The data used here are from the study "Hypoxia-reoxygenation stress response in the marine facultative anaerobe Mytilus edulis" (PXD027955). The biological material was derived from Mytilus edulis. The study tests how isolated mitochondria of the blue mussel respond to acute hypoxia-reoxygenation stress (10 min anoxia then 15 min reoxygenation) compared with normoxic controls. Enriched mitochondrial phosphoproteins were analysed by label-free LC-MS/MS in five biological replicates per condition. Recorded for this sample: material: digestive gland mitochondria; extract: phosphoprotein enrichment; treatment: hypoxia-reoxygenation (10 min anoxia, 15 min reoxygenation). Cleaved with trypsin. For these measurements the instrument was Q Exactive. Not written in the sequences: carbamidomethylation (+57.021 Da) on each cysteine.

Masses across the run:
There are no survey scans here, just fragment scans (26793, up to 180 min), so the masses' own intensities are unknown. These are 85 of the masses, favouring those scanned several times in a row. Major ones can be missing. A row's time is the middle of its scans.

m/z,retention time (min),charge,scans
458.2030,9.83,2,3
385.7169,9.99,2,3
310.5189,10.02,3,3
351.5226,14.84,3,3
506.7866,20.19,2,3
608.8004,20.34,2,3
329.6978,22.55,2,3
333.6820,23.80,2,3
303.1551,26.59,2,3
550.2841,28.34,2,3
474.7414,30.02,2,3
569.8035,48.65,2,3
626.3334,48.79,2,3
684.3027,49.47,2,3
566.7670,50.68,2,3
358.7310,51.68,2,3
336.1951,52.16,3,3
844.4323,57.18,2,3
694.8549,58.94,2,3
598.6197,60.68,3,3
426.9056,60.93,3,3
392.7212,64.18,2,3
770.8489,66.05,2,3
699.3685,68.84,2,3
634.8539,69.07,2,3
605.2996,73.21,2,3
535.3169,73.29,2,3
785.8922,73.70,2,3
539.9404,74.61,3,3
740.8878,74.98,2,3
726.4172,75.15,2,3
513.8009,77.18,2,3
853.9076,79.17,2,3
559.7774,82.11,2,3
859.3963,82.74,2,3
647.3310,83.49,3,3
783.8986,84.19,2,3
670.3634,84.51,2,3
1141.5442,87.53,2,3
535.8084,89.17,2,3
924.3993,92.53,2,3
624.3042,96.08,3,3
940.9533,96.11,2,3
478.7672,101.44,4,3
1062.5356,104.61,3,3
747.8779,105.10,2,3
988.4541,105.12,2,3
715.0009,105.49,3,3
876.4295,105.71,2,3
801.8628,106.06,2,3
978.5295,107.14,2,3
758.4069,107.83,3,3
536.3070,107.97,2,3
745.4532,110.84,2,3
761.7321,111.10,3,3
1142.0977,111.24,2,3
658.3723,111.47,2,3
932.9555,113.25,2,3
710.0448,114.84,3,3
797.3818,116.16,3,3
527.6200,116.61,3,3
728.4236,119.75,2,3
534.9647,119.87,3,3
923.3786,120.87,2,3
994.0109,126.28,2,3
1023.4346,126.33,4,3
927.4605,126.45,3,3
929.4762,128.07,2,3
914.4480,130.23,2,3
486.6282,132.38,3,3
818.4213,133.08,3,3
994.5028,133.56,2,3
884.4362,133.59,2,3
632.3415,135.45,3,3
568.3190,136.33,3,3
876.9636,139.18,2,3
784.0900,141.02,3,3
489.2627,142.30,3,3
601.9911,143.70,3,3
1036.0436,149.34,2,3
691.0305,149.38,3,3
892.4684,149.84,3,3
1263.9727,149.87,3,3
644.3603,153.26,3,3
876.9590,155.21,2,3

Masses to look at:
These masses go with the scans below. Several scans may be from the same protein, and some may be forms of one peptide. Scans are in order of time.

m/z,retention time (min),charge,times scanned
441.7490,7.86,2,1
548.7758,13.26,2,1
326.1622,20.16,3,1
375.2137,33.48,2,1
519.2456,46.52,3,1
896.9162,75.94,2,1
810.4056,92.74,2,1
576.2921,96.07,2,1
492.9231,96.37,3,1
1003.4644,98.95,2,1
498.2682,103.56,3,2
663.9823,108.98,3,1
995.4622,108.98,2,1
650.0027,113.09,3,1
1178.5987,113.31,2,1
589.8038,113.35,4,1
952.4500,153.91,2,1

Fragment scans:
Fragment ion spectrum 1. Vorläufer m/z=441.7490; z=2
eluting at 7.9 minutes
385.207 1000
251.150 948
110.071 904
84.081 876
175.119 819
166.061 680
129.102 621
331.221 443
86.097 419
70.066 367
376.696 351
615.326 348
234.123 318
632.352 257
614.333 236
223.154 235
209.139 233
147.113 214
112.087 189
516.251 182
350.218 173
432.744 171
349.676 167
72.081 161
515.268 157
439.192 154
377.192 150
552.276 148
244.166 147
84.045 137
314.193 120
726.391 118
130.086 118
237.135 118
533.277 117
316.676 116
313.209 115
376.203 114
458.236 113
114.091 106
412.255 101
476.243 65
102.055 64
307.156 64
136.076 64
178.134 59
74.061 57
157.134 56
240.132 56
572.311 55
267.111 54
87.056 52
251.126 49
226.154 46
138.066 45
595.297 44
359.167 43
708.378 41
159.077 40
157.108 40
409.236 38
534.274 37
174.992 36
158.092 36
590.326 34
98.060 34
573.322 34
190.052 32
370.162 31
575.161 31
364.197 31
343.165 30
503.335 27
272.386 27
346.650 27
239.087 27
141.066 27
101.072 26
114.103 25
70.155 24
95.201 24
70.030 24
Proposed peptide: IHVSDRR (0.99)
Peak identities: 175.119 [y1] | 331.221 [y2] | 533.277 [y4] | 632.352 [y5] | 316.676 [y5²⁺] | 385.207 [y6²⁺] | 251.150 [b2] | 350.218 [b3] | 552.276 [b5] | 708.378 [b6] | 157.108 [y1-H2O] | 158.092 [y1-NH3] | 313.209 [y2-H2O] | 314.193 [y2-NH3] | 515.268 [y4-H2O] | 516.251 [y4-NH3] | 614.333 [y5-H2O] | 615.326 [y5-NH3] | 376.203 [y6-H2O²⁺] | 376.696 [y6-NH3²⁺] | 223.154 [a2] | 432.744 [prec-H2O²⁺] | 209.139 [int HV-CO] | 237.135 [int HV] | 359.167 [int SDR] | 439.192 [int HVSD] | 458.236 [int VSDR] | 72.081 [imm(V)] | 86.097 [imm(L/I)] | 110.071 [imm(H)] | 112.087 [imm(R-NH3)]

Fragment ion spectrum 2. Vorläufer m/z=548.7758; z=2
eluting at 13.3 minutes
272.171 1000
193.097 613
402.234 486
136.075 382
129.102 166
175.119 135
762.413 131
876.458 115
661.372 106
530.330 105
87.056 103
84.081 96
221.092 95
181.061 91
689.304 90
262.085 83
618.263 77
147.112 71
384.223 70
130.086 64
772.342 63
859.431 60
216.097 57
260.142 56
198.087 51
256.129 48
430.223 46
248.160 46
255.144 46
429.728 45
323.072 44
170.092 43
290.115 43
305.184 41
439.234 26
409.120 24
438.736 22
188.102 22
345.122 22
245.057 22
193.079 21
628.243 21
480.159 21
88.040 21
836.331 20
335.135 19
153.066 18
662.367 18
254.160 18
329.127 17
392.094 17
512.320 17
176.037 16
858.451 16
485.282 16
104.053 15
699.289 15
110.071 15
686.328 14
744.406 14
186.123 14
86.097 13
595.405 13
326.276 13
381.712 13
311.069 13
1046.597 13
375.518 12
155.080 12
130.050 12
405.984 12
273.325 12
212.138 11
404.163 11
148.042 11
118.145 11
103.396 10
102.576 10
Proposed peptide: GYNTMKPGTK (0.99)
Peak identities: 147.112 [y1] | 248.160 [y2] | 305.184 [y3] | 402.234 [y4] | 530.330 [y5] | 661.372 [y6] | 762.413 [y7] | 381.712 [y7²⁺] | 876.458 [y8] | 438.736 [y8²⁺] | 221.092 [b2] | 335.135 [b3] | 129.102 [y1-H2O] | 130.086 [y1-NH3] | 384.223 [y4-H2O] | 512.320 [y5-H2O] | 744.406 [y7-H2O] | 858.451 [y8-H2O] | 859.431 [y8-NH3] | 429.728 [y8-H2O²⁺] | 430.223 [y8-NH3²⁺] | 193.097 [a2] | 155.080 [int PG] | 188.102 [int NT-CO] | 198.087 [int NT-H2O] | 216.097 [int NT] | 256.129 [int PGT] | 260.142 [int MK] | 84.081 [imm(K-NH3)] | 87.056 [imm(N)] | 104.053 [imm(M)] | 136.075 [imm(Y)]
Further peaks fit a co-eluting peptide: NM(+15.99)M(+15.99)AACDPR (2+), giving 175.119 [y1] | 262.085 [b2] | 272.171 [y2] | 409.120 [b3] | 480.159 [b4] | 618.263 [y5] | 689.304 [y6] | 836.331 [y7]

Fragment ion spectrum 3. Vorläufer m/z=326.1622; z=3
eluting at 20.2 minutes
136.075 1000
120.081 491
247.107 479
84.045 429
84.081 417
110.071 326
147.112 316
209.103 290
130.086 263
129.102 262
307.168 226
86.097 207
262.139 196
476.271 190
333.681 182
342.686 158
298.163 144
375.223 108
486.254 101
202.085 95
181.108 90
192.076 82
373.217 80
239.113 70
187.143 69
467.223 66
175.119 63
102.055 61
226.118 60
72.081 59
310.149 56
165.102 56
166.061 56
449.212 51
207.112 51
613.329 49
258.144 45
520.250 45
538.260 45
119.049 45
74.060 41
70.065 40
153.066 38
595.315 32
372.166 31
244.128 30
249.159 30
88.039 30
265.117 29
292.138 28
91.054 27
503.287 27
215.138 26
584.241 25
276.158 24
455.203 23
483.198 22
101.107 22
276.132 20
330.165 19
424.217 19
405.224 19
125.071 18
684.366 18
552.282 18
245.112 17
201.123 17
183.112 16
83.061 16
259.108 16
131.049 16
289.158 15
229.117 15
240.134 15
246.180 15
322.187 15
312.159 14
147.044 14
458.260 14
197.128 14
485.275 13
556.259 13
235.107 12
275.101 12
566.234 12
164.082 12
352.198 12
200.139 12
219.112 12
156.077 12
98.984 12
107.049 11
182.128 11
Proposed peptide: EYAHTLDK (0.99)
Peak identities: 147.112 [y1] | 74.060 [y1²⁺] | 262.139 [y2] | 375.223 [y3] | 476.271 [y4] | 613.329 [y5] | 307.168 [y5²⁺] | 684.366 [y6] | 342.686 [y6²⁺] | 424.217 [y7²⁺] | 129.102 [y1-H2O] | 130.086 [y1-NH3] | 244.128 [y2-H2O] | 245.112 [y2-NH3] | 458.260 [y4-H2O] | 595.315 [y5-H2O] | 298.163 [y5-H2O²⁺] | 333.681 [y6-H2O²⁺] | 275.101 [b2-H2O] | 483.198 [b4-H2O] | 584.241 [b5-H2O] | 102.055 [a1] | 265.117 [a2] | 181.108 [int AH-CO] | 187.143 [int TL-CO] | 197.128 [int TL-H2O] | 201.123 [int LD-CO] | 207.112 [int YA-CO] | 209.103 [int AH] | 215.138 [int TL] | 229.117 [int LD] | 235.107 [int YA] | 239.113 [int HT] | 292.138 [int AHT-H2O] | 310.149 [int AHT] | 330.165 [int TLD] | 352.198 [int HTL] | 372.166 [int YAH] | 467.223 [int HTLD] | 84.045 [imm(E-H2O)] | 84.081 [imm(K-NH3)] | 86.097 [imm(L/I)] | 88.039 [imm(D)] | 101.107 [imm(K)] | 110.071 [imm(H)] | 136.075 [imm(Y)]

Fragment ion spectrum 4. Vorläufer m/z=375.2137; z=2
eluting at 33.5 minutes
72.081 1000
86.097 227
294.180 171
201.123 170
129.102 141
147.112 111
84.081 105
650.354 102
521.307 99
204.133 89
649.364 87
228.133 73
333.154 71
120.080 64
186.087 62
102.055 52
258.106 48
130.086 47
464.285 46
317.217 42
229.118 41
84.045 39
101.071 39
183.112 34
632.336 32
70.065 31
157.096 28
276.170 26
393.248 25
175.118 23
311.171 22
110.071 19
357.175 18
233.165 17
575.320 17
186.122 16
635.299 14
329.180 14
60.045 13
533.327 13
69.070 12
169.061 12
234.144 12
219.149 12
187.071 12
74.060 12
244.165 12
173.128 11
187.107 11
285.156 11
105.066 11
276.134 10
Proposed peptide: VEGAVFK (0.99)
Peak identities: 147.112 [y1] | 294.180 [y2] | 393.248 [y3] | 464.285 [y4] | 521.307 [y5] | 650.354 [y6] | 229.118 [b2] | 357.175 [b4] | 129.102 [y1-H2O] | 130.086 [y1-NH3] | 276.170 [y2-H2O] | 632.336 [y6-H2O] | 201.123 [a2] | 329.180 [a4] | 169.061 [int EG-H2O] | 187.071 [int EG] | 228.133 [int GAV] | 258.106 [int EGA] | 72.081 [imm(V)] | 84.045 [imm(E-H2O)] | 84.081 [imm(K-NH3)] | 102.055 [imm(E)] | 120.080 [imm(F)]

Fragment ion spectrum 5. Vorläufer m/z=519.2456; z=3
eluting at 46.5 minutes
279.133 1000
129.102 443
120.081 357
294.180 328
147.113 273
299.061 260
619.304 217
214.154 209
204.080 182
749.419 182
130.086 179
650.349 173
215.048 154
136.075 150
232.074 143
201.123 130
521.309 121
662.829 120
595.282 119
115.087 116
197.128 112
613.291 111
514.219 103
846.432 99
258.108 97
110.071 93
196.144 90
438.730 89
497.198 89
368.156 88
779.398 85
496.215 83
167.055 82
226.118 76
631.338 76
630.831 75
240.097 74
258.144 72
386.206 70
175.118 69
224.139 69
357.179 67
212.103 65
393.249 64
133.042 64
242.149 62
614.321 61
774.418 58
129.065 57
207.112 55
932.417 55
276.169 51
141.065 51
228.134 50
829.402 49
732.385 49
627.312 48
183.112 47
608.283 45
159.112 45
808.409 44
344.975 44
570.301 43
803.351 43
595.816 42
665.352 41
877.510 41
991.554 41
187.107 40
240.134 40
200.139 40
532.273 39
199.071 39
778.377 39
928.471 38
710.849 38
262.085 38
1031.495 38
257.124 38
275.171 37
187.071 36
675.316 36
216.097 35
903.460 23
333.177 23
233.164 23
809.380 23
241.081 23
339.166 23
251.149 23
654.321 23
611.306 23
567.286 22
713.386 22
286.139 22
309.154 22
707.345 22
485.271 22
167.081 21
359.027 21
Compared with scan 4, the neutral mass is about 806.30 Da heavier. The peaks in common include that scan's y1, y2, y3, y5 and y6.
Proposed peptide: ACADM(+15.99)NKVEGAVFK (0.99)
Peak identities: 147.113 [y1] | 294.180 [y2] | 393.249 [y3] | 197.128 [y3²⁺] | 521.309 [y5] | 650.349 [y6] | 749.419 [y7] | 877.510 [y8] | 991.554 [y9] | 627.312 [y11²⁺] | 662.829 [y12²⁺] | 232.074 [b2] | 129.102 [y1-H2O] | 130.086 [y1-NH3] | 276.169 [y2-H2O] | 732.385 [y7-NH3] | 630.831 [y12-CH4SO²⁺] | 654.321 [y12-NH3²⁺] | 204.080 [a2] | 228.134 [int GAV] | 240.097 [int EGA-H2O] | 258.108 [int EGA] | 286.139 [int VEG] | 357.179 [int VEGA] | 120.081 [imm(F)] | 133.042 [imm(C(cam))] | 631.338 [y12-CH4SO²⁺ M+1]

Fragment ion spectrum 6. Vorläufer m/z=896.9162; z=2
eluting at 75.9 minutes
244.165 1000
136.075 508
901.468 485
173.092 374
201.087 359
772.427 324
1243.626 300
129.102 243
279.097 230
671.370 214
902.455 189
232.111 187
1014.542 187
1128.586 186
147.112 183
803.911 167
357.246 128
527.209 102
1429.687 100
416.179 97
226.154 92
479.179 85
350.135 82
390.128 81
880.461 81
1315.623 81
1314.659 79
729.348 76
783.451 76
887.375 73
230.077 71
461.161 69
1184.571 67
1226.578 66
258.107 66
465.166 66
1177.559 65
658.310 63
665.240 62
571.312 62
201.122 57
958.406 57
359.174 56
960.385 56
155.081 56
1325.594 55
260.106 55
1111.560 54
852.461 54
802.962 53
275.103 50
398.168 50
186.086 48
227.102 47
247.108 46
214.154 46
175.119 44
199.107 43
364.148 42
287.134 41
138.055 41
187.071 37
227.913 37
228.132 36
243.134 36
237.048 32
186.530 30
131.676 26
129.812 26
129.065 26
Proposed peptide: AEYDAN(+0.98)NLETGQEIPK (0.99)
Peak identities: 147.112 [y1] | 244.165 [y2] | 357.246 [y3] | 671.370 [y6] | 772.427 [y7] | 901.468 [y8] | 1014.542 [y9] | 1128.586 [y10] | 1243.626 [y11] | 1314.659 [y12] | 1429.687 [y13] | 201.087 [b2] | 364.148 [b3] | 479.179 [b4] | 665.240 [b6] | 129.102 [y1-H2O] | 226.154 [y2-H2O] | 1111.560 [y10-NH3] | 1226.578 [y11-NH3] | 461.161 [b4-H2O] | 173.092 [a2] | 186.086 [int GQ] | 187.071 [int DA] | 228.132 [int NL] | 230.077 [int N(+0.98)N] | 243.134 [int LE] | 258.107 [int QE] | 279.097 [int YD] | 287.134 [int TGQ] | 350.135 [int YDA] | 416.179 [int ETGQ] | 136.075 [imm(Y)]

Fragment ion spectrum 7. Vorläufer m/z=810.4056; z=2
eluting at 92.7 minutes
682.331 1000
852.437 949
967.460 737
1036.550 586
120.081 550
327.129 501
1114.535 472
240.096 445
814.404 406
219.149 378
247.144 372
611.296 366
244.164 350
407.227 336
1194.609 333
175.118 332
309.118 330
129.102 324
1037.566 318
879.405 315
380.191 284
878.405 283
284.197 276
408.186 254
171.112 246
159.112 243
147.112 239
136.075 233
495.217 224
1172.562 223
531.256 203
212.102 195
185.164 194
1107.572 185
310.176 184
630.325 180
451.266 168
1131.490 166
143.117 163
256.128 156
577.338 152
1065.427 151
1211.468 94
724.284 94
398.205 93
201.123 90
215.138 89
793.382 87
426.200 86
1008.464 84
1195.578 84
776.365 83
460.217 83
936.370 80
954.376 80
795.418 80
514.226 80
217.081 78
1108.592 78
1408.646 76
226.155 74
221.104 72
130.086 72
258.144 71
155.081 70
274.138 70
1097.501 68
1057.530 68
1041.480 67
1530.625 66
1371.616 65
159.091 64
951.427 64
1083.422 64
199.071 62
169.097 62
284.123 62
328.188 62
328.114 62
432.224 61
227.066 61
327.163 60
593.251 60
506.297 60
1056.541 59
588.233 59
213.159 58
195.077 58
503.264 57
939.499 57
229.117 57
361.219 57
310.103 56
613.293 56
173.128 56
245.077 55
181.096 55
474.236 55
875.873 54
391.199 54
Proposed peptide: (-17.03)-QQSVSAPTNFAVYPK (0.99)
Peak identities: 147.112 [y1] | 244.164 [y2] | 407.227 [y3] | 506.297 [y4] | 577.338 [y5] | 939.499 [y8] | 1036.550 [y9] | 1107.572 [y10] | 1194.609 [y11] | 240.096 [b2] | 327.129 [b3] | 426.200 [b4] | 1114.535 [b11] | 129.102 [y1-H2O] | 130.086 [y1-NH3] | 226.155 [y2-H2O] | 309.118 [b3-H2O] | 310.103 [b3-NH3] | 408.186 [b4-H2O] | 495.217 [b5-H2O] | 878.405 [b9-H2O] | 1097.501 [b11-NH3] | 1195.578 [b12-H2O] | 212.102 [a2] | 398.205 [a4] | 256.128 [int SAP] | 258.144 [int VSA] | 274.138 [int SVS] | 432.224 [int NFAV] | 460.217 [int PTNF] | 531.256 [int PTNFA] | 630.325 [int PTNFAV] | 120.081 [imm(F)] | 136.075 [imm(Y)] | 879.405 [b9-H2O M+1]

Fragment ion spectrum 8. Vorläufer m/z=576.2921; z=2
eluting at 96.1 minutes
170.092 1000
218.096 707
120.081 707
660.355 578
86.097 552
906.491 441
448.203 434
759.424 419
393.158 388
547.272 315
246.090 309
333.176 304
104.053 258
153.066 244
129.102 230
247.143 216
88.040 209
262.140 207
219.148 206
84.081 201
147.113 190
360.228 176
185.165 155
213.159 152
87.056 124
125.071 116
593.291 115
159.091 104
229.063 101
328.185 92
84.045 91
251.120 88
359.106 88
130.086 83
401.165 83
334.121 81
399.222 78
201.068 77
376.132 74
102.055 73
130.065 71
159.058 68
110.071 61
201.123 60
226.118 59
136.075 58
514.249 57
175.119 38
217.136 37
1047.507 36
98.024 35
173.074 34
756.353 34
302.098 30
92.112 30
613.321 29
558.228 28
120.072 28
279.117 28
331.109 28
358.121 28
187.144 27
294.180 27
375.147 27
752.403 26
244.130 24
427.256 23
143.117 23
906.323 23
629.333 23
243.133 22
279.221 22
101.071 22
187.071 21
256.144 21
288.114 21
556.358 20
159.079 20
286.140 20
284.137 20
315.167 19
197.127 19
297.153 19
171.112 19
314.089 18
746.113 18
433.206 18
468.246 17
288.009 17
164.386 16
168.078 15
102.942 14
Proposed peptide: NMFVLVDADK (0.99)
Peak identities: 147.113 [y1] | 262.140 [y2] | 333.176 [y3] | 448.203 [y4] | 547.272 [y5] | 660.355 [y6] | 759.424 [y7] | 906.491 [y8] | 246.090 [b2] | 393.158 [b3] | 129.102 [y1-H2O] | 130.086 [y1-NH3] | 244.130 [y2-H2O] | 315.167 [y3-H2O] | 229.063 [b2-NH3] | 375.147 [b3-H2O] | 376.132 [b3-NH3] | 87.056 [a1] | 218.096 [a2] | 185.165 [int VL-CO] | 187.071 [int DA] | 213.159 [int VL] | 219.148 [int FV-CO] | 247.143 [int FV] | 251.120 [int MF-CO] | 279.117 [int MF] | 286.140 [int VDA] | 302.098 [int DAD] | 328.185 [int LVD] | 360.228 [int FVL] | 399.222 [int LVDA] | 401.165 [int VDAD] | 427.256 [int VLVD] | 84.081 [imm(K-NH3)] | 86.097 [imm(L/I)] | 88.040 [imm(D)] | 104.053 [imm(M)] | 120.081 [imm(F)]

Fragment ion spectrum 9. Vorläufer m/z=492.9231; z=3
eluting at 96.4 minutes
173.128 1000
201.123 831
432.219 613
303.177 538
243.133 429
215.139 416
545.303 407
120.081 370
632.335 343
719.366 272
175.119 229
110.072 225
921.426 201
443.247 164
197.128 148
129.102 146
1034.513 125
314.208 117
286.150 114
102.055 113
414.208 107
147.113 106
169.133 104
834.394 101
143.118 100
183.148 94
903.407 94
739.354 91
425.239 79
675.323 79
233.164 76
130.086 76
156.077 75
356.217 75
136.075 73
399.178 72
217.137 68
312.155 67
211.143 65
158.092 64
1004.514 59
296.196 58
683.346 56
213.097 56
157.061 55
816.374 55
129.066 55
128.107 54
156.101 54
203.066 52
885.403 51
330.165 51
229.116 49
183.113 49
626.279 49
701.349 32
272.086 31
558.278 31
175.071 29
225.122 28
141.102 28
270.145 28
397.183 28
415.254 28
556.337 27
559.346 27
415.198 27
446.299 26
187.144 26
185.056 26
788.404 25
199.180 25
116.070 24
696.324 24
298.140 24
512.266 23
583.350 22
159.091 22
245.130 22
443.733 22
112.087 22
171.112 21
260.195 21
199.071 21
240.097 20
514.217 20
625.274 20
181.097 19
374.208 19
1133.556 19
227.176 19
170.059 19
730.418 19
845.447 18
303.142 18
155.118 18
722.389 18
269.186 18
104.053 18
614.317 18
Proposed peptide: SLLELSDSSLEQR (0.99)
Peak identities: 175.119 [y1] | 303.177 [y2] | 432.219 [y3] | 545.303 [y4] | 632.335 [y5] | 719.366 [y6] | 834.394 [y7] | 921.426 [y8] | 1034.513 [y9] | 201.123 [b2] | 314.208 [b3] | 443.247 [b4] | 556.337 [b5] | 158.092 [y1-NH3] | 286.150 [y2-NH3] | 414.208 [y3-H2O] | 701.349 [y6-H2O] | 903.407 [y8-H2O] | 183.113 [b2-H2O] | 296.196 [b3-H2O] | 425.239 [b4-H2O] | 173.128 [a2] | 415.254 [a4] | 157.061 [int SS-H2O] | 175.071 [int SS] | 185.056 [int SD-H2O] | 199.180 [int LL-CO] | 203.066 [int SD] | 215.139 [int LE-CO] | 225.122 [int LE-H2O] | 227.176 [int LL] | 243.133 [int LE] | 312.155 [int ELS-H2O] | 330.165 [int ELS] | 356.217 [int LLE] | 102.055 [imm(E)] | 112.087 [imm(R-NH3)]

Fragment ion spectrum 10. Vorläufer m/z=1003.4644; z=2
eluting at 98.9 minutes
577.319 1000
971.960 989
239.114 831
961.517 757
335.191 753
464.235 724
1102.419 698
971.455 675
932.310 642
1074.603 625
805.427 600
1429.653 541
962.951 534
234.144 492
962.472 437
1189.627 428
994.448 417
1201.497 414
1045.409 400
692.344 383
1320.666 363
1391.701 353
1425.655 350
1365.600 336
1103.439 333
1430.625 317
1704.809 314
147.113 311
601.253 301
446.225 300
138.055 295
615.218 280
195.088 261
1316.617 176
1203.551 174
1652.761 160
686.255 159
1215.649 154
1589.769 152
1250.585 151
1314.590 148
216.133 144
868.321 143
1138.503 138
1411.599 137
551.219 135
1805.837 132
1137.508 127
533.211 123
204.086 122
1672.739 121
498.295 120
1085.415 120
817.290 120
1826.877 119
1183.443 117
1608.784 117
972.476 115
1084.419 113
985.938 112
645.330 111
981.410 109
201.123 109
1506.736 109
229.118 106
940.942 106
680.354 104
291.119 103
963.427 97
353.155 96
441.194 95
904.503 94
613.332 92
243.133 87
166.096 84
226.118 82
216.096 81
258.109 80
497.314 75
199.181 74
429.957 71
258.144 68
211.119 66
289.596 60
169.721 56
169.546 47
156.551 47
Proposed peptide: HTNM(+15.99)DAMDLGVLDIETSK (0.99)
Peak identities: 147.113 [y1] | 234.144 [y2] | 335.191 [y3] | 464.235 [y4] | 577.319 [y5] | 692.344 [y6] | 805.427 [y7] | 904.503 [y8] | 961.517 [y9] | 1074.603 [y10] | 1189.627 [y11] | 1320.666 [y12] | 1391.701 [y13] | 1506.736 [y14] | 239.114 [b2] | 353.155 [b3] | 615.218 [b5] | 686.255 [b6] | 817.290 [b7] | 932.310 [b8] | 1045.409 [b9] | 1102.419 [b10] | 1201.497 [b11] | 601.253 [b11²⁺] | 1314.590 [b12] | 216.133 [y2-H2O] | 446.225 [y4-H2O] | 1589.769 [y15-CH4SO] | 551.219 [b5-CH4SO] | 868.321 [b8-CH4SO] | 981.410 [b9-CH4SO] | 1084.419 [b10-H2O] | 1250.585 [b12-CH4SO] | 1365.600 [b13-CH4SO] | 1411.599 [b13-H2O] | 211.119 [a2] | 994.448 [prec-H2O²⁺] | 201.123 [int DL-CO] | 216.096 [int TN] | 229.118 [int DL] | 243.133 [int IE] | 1085.415 [b10-H2O M+1]

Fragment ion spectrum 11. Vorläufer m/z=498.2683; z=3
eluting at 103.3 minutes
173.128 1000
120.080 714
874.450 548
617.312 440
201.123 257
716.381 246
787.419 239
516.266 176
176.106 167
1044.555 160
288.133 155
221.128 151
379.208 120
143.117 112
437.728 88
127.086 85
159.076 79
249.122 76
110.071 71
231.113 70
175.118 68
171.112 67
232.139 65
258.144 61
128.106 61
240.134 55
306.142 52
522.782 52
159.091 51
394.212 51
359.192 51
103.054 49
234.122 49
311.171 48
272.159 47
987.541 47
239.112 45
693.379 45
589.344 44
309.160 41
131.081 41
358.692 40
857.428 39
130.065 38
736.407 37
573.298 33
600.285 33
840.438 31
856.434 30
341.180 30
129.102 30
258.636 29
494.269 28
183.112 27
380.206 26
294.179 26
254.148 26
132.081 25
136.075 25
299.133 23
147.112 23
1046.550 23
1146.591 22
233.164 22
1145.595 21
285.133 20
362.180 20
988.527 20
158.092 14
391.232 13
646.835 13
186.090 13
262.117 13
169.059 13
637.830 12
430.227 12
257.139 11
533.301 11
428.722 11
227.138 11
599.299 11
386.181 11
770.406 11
Proposed peptide: SLFTGLSAVTHFGR (0.99)
Peak identities: 175.118 [y1] | 232.139 [y2] | 379.208 [y3] | 516.266 [y4] | 258.636 [y4²⁺] | 617.312 [y5] | 309.160 [y5²⁺] | 716.381 [y6] | 358.692 [y6²⁺] | 787.419 [y7] | 394.212 [y7²⁺] | 874.450 [y8] | 437.728 [y8²⁺] | 987.541 [y9] | 494.269 [y9²⁺] | 1044.555 [y10] | 522.782 [y10²⁺] | 1145.595 [y11] | 573.298 [y11²⁺] | 646.835 [y12²⁺] | 201.123 [b2] | 158.092 [y1-NH3] | 362.180 [y3-NH3] | 599.299 [y5-H2O] | 600.285 [y5-NH3] | 856.434 [y8-H2O] | 857.428 [y8-NH3] | 428.722 [y8-H2O²⁺] | 637.830 [y12-H2O²⁺] | 183.112 [b2-H2O] | 173.128 [a2] | 131.081 [int TG-CO] | 143.117 [int GL-CO] | 159.076 [int TG] | 171.112 [int GL] | 221.128 [int FT-CO] | 231.113 [int FT-H2O] | 239.112 [int TH] | 240.134 [int GLS-H2O] | 249.122 [int FT] | 254.148 [int TGL-H2O] | 257.139 [int HF-CO] | 258.144 [int GLS] | 272.159 [int TGL] | 285.133 [int HF] | 288.133 [int FTG-H2O] | 306.142 [int FTG] | 359.192 [int TGLS] | 386.181 [int THF] | 110.071 [imm(H)] | 120.080 [imm(F)] | 1146.591 [y11 M+1]

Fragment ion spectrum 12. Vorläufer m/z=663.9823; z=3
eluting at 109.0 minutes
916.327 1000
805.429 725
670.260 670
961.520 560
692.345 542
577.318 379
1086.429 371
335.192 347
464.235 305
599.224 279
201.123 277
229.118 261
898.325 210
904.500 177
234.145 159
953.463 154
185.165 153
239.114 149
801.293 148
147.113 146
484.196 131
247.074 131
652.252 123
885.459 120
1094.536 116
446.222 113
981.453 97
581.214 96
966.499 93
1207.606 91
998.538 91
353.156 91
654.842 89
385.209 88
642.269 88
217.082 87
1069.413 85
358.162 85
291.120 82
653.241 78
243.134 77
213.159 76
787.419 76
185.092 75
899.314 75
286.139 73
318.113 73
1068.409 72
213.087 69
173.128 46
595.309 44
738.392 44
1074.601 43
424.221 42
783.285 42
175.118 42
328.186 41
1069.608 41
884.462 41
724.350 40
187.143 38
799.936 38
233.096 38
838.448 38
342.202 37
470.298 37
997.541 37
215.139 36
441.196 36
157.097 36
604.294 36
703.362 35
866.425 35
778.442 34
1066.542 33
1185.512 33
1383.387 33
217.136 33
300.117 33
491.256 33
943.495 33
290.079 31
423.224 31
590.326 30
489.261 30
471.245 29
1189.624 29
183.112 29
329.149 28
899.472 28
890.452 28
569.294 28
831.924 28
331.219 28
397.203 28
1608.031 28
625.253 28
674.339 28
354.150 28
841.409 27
Against scan 10, this peptide measures about 15.99 Da lighter. The peaks in common include scan 10's y4, y5, y6, y7, y8, y9, y10 and y11. Moved by the same mass: scan 10's b5 to 599.224, b6 to 670.260, b7 to 801.293, b8 to 916.327, b10 to 1086.429.
Proposed peptide: HTNMDAMDLGVLDIETSK (0.99)
Peak identities: 147.113 [y1] | 234.145 [y2] | 335.192 [y3] | 464.235 [y4] | 577.318 [y5] | 692.345 [y6] | 805.429 [y7] | 904.500 [y8] | 961.520 [y9] | 1074.601 [y10] | 1189.624 [y11] | 239.114 [b2] | 353.156 [b3] | 484.196 [b4] | 599.224 [b5] | 300.117 [b5²⁺] | 670.260 [b6] | 801.293 [b7] | 916.327 [b8] | 1086.429 [b10] | 1185.512 [b11] | 446.222 [y4-H2O] | 674.339 [y6-H2O] | 787.419 [y7-H2O] | 581.214 [b5-H2O] | 652.252 [b6-H2O] | 783.285 [b7-H2O] | 898.325 [b8-H2O] | 1069.413 [b10-NH3] | 642.269 [a6] | 157.097 [int GV] | 185.165 [int VL-CO] | 201.123 [int DL-CO] | 213.159 [int VL] | 215.139 [int IE-CO] | 229.118 [int DL] | 243.134 [int IE] | 247.074 [int MD] | 286.139 [int DLG] | 318.113 [int MDA] | 328.186 [int VLD] | 342.202 [int LDI] | 358.162 [int DIE] | 385.209 [int DLGV] | 471.245 [int LDIE]

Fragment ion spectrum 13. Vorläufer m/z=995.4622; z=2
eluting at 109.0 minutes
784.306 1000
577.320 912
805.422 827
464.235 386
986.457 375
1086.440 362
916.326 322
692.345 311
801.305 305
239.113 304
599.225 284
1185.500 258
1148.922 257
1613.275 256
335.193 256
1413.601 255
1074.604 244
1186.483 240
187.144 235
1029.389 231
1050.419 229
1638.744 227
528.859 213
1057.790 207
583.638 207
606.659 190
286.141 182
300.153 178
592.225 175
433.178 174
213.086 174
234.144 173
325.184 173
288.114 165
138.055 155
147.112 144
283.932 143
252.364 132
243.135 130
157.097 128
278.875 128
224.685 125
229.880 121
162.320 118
The same neutral mass as scan 12, at another charge and at about the same time. The peaks in common include scan 12's y1, y2, y3, y4, y5, y6, y7 and y10.
Proposed peptide: HTNMDAMDLGVLDIETSK (0.99)
Peak identities: 147.112 [y1] | 234.144 [y2] | 335.193 [y3] | 464.235 [y4] | 577.320 [y5] | 692.345 [y6] | 805.422 [y7] | 1074.604 [y10] | 239.113 [b2] | 599.225 [b5] | 801.305 [b7] | 916.326 [b8] | 1086.440 [b10] | 1185.500 [b11] | 1413.601 [b13] | 986.457 [prec-H2O²⁺] | 157.097 [int GV] | 243.135 [int IE] | 286.141 [int DLG]

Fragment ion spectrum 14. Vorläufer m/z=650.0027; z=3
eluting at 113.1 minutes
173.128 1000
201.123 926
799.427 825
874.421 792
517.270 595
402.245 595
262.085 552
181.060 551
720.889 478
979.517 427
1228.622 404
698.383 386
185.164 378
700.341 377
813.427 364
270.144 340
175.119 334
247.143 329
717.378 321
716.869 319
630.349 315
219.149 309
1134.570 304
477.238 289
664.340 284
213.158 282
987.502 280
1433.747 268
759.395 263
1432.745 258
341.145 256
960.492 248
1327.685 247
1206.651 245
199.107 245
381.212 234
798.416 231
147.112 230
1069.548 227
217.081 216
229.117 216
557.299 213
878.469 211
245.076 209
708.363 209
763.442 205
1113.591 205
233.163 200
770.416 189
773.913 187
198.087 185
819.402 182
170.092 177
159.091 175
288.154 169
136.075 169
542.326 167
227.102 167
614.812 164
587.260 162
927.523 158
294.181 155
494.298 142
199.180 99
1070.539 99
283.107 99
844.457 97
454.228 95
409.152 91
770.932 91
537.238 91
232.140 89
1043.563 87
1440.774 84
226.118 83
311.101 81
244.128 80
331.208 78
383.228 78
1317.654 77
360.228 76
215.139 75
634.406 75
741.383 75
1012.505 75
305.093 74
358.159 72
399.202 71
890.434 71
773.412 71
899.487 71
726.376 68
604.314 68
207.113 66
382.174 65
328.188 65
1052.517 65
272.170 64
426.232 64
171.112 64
Proposed peptide: NM(+15.99)FVLVDADKTGFISFK (0.99)
Peak identities: 147.112 [y1] | 294.181 [y2] | 381.212 [y3] | 494.298 [y4] | 698.383 [y6] | 799.427 [y7] | 927.523 [y8] | 1113.591 [y10] | 557.299 [y10²⁺] | 1228.622 [y11] | 614.812 [y11²⁺] | 1327.685 [y12] | 664.340 [y12²⁺] | 1440.774 [y13] | 720.889 [y13²⁺] | 770.416 [y14²⁺] | 262.085 [b2] | 409.152 [b3] | 198.087 [b2-CH4SO] | 819.402 [b15-NH3²⁺] | 328.188 [int LVD] | 360.228 [int FVL]

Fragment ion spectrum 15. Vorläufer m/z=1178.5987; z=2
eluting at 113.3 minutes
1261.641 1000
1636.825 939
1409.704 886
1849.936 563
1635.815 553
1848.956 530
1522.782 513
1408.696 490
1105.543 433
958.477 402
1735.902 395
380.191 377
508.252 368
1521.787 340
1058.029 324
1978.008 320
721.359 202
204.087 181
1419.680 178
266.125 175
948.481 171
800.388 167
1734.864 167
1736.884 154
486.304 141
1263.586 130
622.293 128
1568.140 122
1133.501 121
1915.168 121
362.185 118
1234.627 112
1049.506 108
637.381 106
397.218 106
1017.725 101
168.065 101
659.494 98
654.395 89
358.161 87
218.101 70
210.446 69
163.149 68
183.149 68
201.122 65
Proposed peptide: LEHQNVNLFGVFSCGPAPLTR (0.99)
Peak identities: 486.304 [y4] | 654.395 [y6] | 958.477 [y9] | 1105.543 [y10] | 1261.641 [y12] | 1408.696 [y13] | 1521.787 [y14] | 1635.815 [y15] | 1848.956 [y17] | 380.191 [b3] | 508.252 [b4] | 622.293 [b5] | 721.359 [b6] | 948.481 [b8] | 362.185 [b3-H2O] | 1234.627 [b11-NH3] | 266.125 [int HQ] | 1522.782 [y14 M+1] | 1636.825 [y15 M+1]

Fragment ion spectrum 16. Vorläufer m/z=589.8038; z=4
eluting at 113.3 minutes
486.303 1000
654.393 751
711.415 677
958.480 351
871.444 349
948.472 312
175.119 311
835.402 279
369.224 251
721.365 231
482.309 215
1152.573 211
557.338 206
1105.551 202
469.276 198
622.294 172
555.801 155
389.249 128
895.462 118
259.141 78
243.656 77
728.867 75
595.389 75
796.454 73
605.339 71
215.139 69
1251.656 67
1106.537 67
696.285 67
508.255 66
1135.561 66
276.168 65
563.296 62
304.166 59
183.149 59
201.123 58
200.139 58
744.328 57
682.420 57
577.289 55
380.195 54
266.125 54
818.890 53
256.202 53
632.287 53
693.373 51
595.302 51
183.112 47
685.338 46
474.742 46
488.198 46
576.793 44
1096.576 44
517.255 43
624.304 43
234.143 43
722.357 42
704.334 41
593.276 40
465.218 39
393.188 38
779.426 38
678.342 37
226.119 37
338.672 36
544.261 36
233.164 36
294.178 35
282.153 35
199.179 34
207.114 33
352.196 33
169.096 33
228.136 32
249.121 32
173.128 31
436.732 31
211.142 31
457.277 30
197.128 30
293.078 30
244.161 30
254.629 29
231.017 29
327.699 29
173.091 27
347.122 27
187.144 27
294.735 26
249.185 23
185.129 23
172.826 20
The same neutral mass as scan 15, at another charge and at about the same time. The peaks in common include that scan's b4, b5, b6, b8, y4, y6, y9 and y10.
Proposed peptide: LEHQNVNLFGVFSCGPAPLTR (0.99)
Peak identities: 175.119 [y1] | 276.168 [y2] | 389.249 [y3] | 486.303 [y4] | 243.656 [y4²⁺] | 557.338 [y5] | 654.393 [y6] | 327.699 [y6²⁺] | 711.415 [y7] | 871.444 [y8] | 958.480 [y9] | 1105.551 [y10] | 380.195 [b3] | 508.255 [b4] | 254.629 [b4²⁺] | 622.294 [b5] | 721.365 [b6] | 835.402 [b7] | 948.472 [b8] | 474.742 [b8²⁺] | 1152.573 [b10] | 576.793 [b10²⁺] | 1251.656 [b11] | 259.141 [y2-NH3] | 469.276 [y4-NH3] | 544.261 [y10-H2O²⁺] | 704.334 [b6-NH3] | 1135.561 [b10-NH3] | 215.139 [a2] | 352.196 [a3] | 169.096 [int PA] | 183.149 [int PL-CO] | 200.139 [int NL-CO] | 211.142 [int PL] | 226.119 [int GPA] | 228.136 [int NL] | 266.125 [int HQ] | 304.166 [int FGV]

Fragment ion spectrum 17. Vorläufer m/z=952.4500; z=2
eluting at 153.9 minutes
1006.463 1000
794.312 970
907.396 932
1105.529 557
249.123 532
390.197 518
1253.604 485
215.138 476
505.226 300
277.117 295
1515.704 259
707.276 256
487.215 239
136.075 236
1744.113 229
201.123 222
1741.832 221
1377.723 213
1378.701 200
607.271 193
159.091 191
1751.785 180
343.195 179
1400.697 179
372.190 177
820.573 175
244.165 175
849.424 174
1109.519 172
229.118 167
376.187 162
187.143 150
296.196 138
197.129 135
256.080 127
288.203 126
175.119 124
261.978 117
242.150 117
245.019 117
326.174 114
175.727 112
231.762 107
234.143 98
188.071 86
Proposed peptide: EFLDFFVVLSSDDGEGK (0.99)
Peak identities: 707.276 [y7] | 794.312 [y8] | 907.396 [y9] | 1006.463 [y10] | 1105.529 [y11] | 277.117 [b2] | 390.197 [b3] | 505.226 [b4] | 372.190 [b3-H2O] | 487.215 [b4-H2O] | 249.123 [a2] | 201.123 [int LS] | 229.118 [int LD] | 376.187 [int FLD]

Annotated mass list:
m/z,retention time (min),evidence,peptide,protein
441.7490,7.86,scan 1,IHVSDRR,DUOX (A0A8S3TS27)
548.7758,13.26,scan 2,GYNTMKPGTK,DUOX (A0A8S3TS27)
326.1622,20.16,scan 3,EYAHTLDK,DUOX (A0A8S3TS27)
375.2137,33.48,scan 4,VEGAVFK,DUOX (A0A8S3TS27)
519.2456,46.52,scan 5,ACADM(+15.99)NKVEGAVFK,DUOX (A0A8S3TS27)
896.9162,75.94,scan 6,AEYDAN(+0.98)NLETGQEIPK,DUOX (A0A8S3TS27)
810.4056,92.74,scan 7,(-17.03)-QQSVSAPTNFAVYPK,DUOX (A0A8S3TS27)
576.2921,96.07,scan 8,NMFVLVDADK,DUOX (A0A8S3TS27)
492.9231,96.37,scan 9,SLLELSDSSLEQR,DUOX (A0A8S3TS27)
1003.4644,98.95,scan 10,HTNM(+15.99)DAMDLGVLDIETSK,DUOX (A0A8S3TS27)
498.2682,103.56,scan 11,SLFTGLSAVTHFGR,DUOX (A0A8S3TS27)
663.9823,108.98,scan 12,HTNMDAMDLGVLDIETSK,DUOX (A0A8S3TS27)
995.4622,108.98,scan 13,HTNMDAMDLGVLDIETSK,DUOX (A0A8S3TS27)
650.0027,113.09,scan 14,NM(+15.99)FVLVDADKTGFISFK,DUOX (A0A8S3TS27)
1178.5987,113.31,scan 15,LEHQNVNLFGVFSCGPAPLTR,DUOX (A0A8S3TS27)
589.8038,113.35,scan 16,LEHQNVNLFGVFSCGPAPLTR,DUOX (A0A8S3TS27)
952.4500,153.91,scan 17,EFLDFFVVLSSDDGEGK,DUOX (A0A8S3TS27)

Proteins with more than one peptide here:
- Scans 1, 2, 3, 4, 5, 6, 7, 8, 9, 10, 11, 12, 13, 14, 15, 16 and 17: 14 peptides of DUOX (MEDL_49121, A0A8S3TS27). These scans cover residues 190-196, 304-321, 348-381, 408-420, 454-461, 496-505, 512-526, 848-863, 983-996, 1008-1028 and 1033-1046 of its 1052 residues.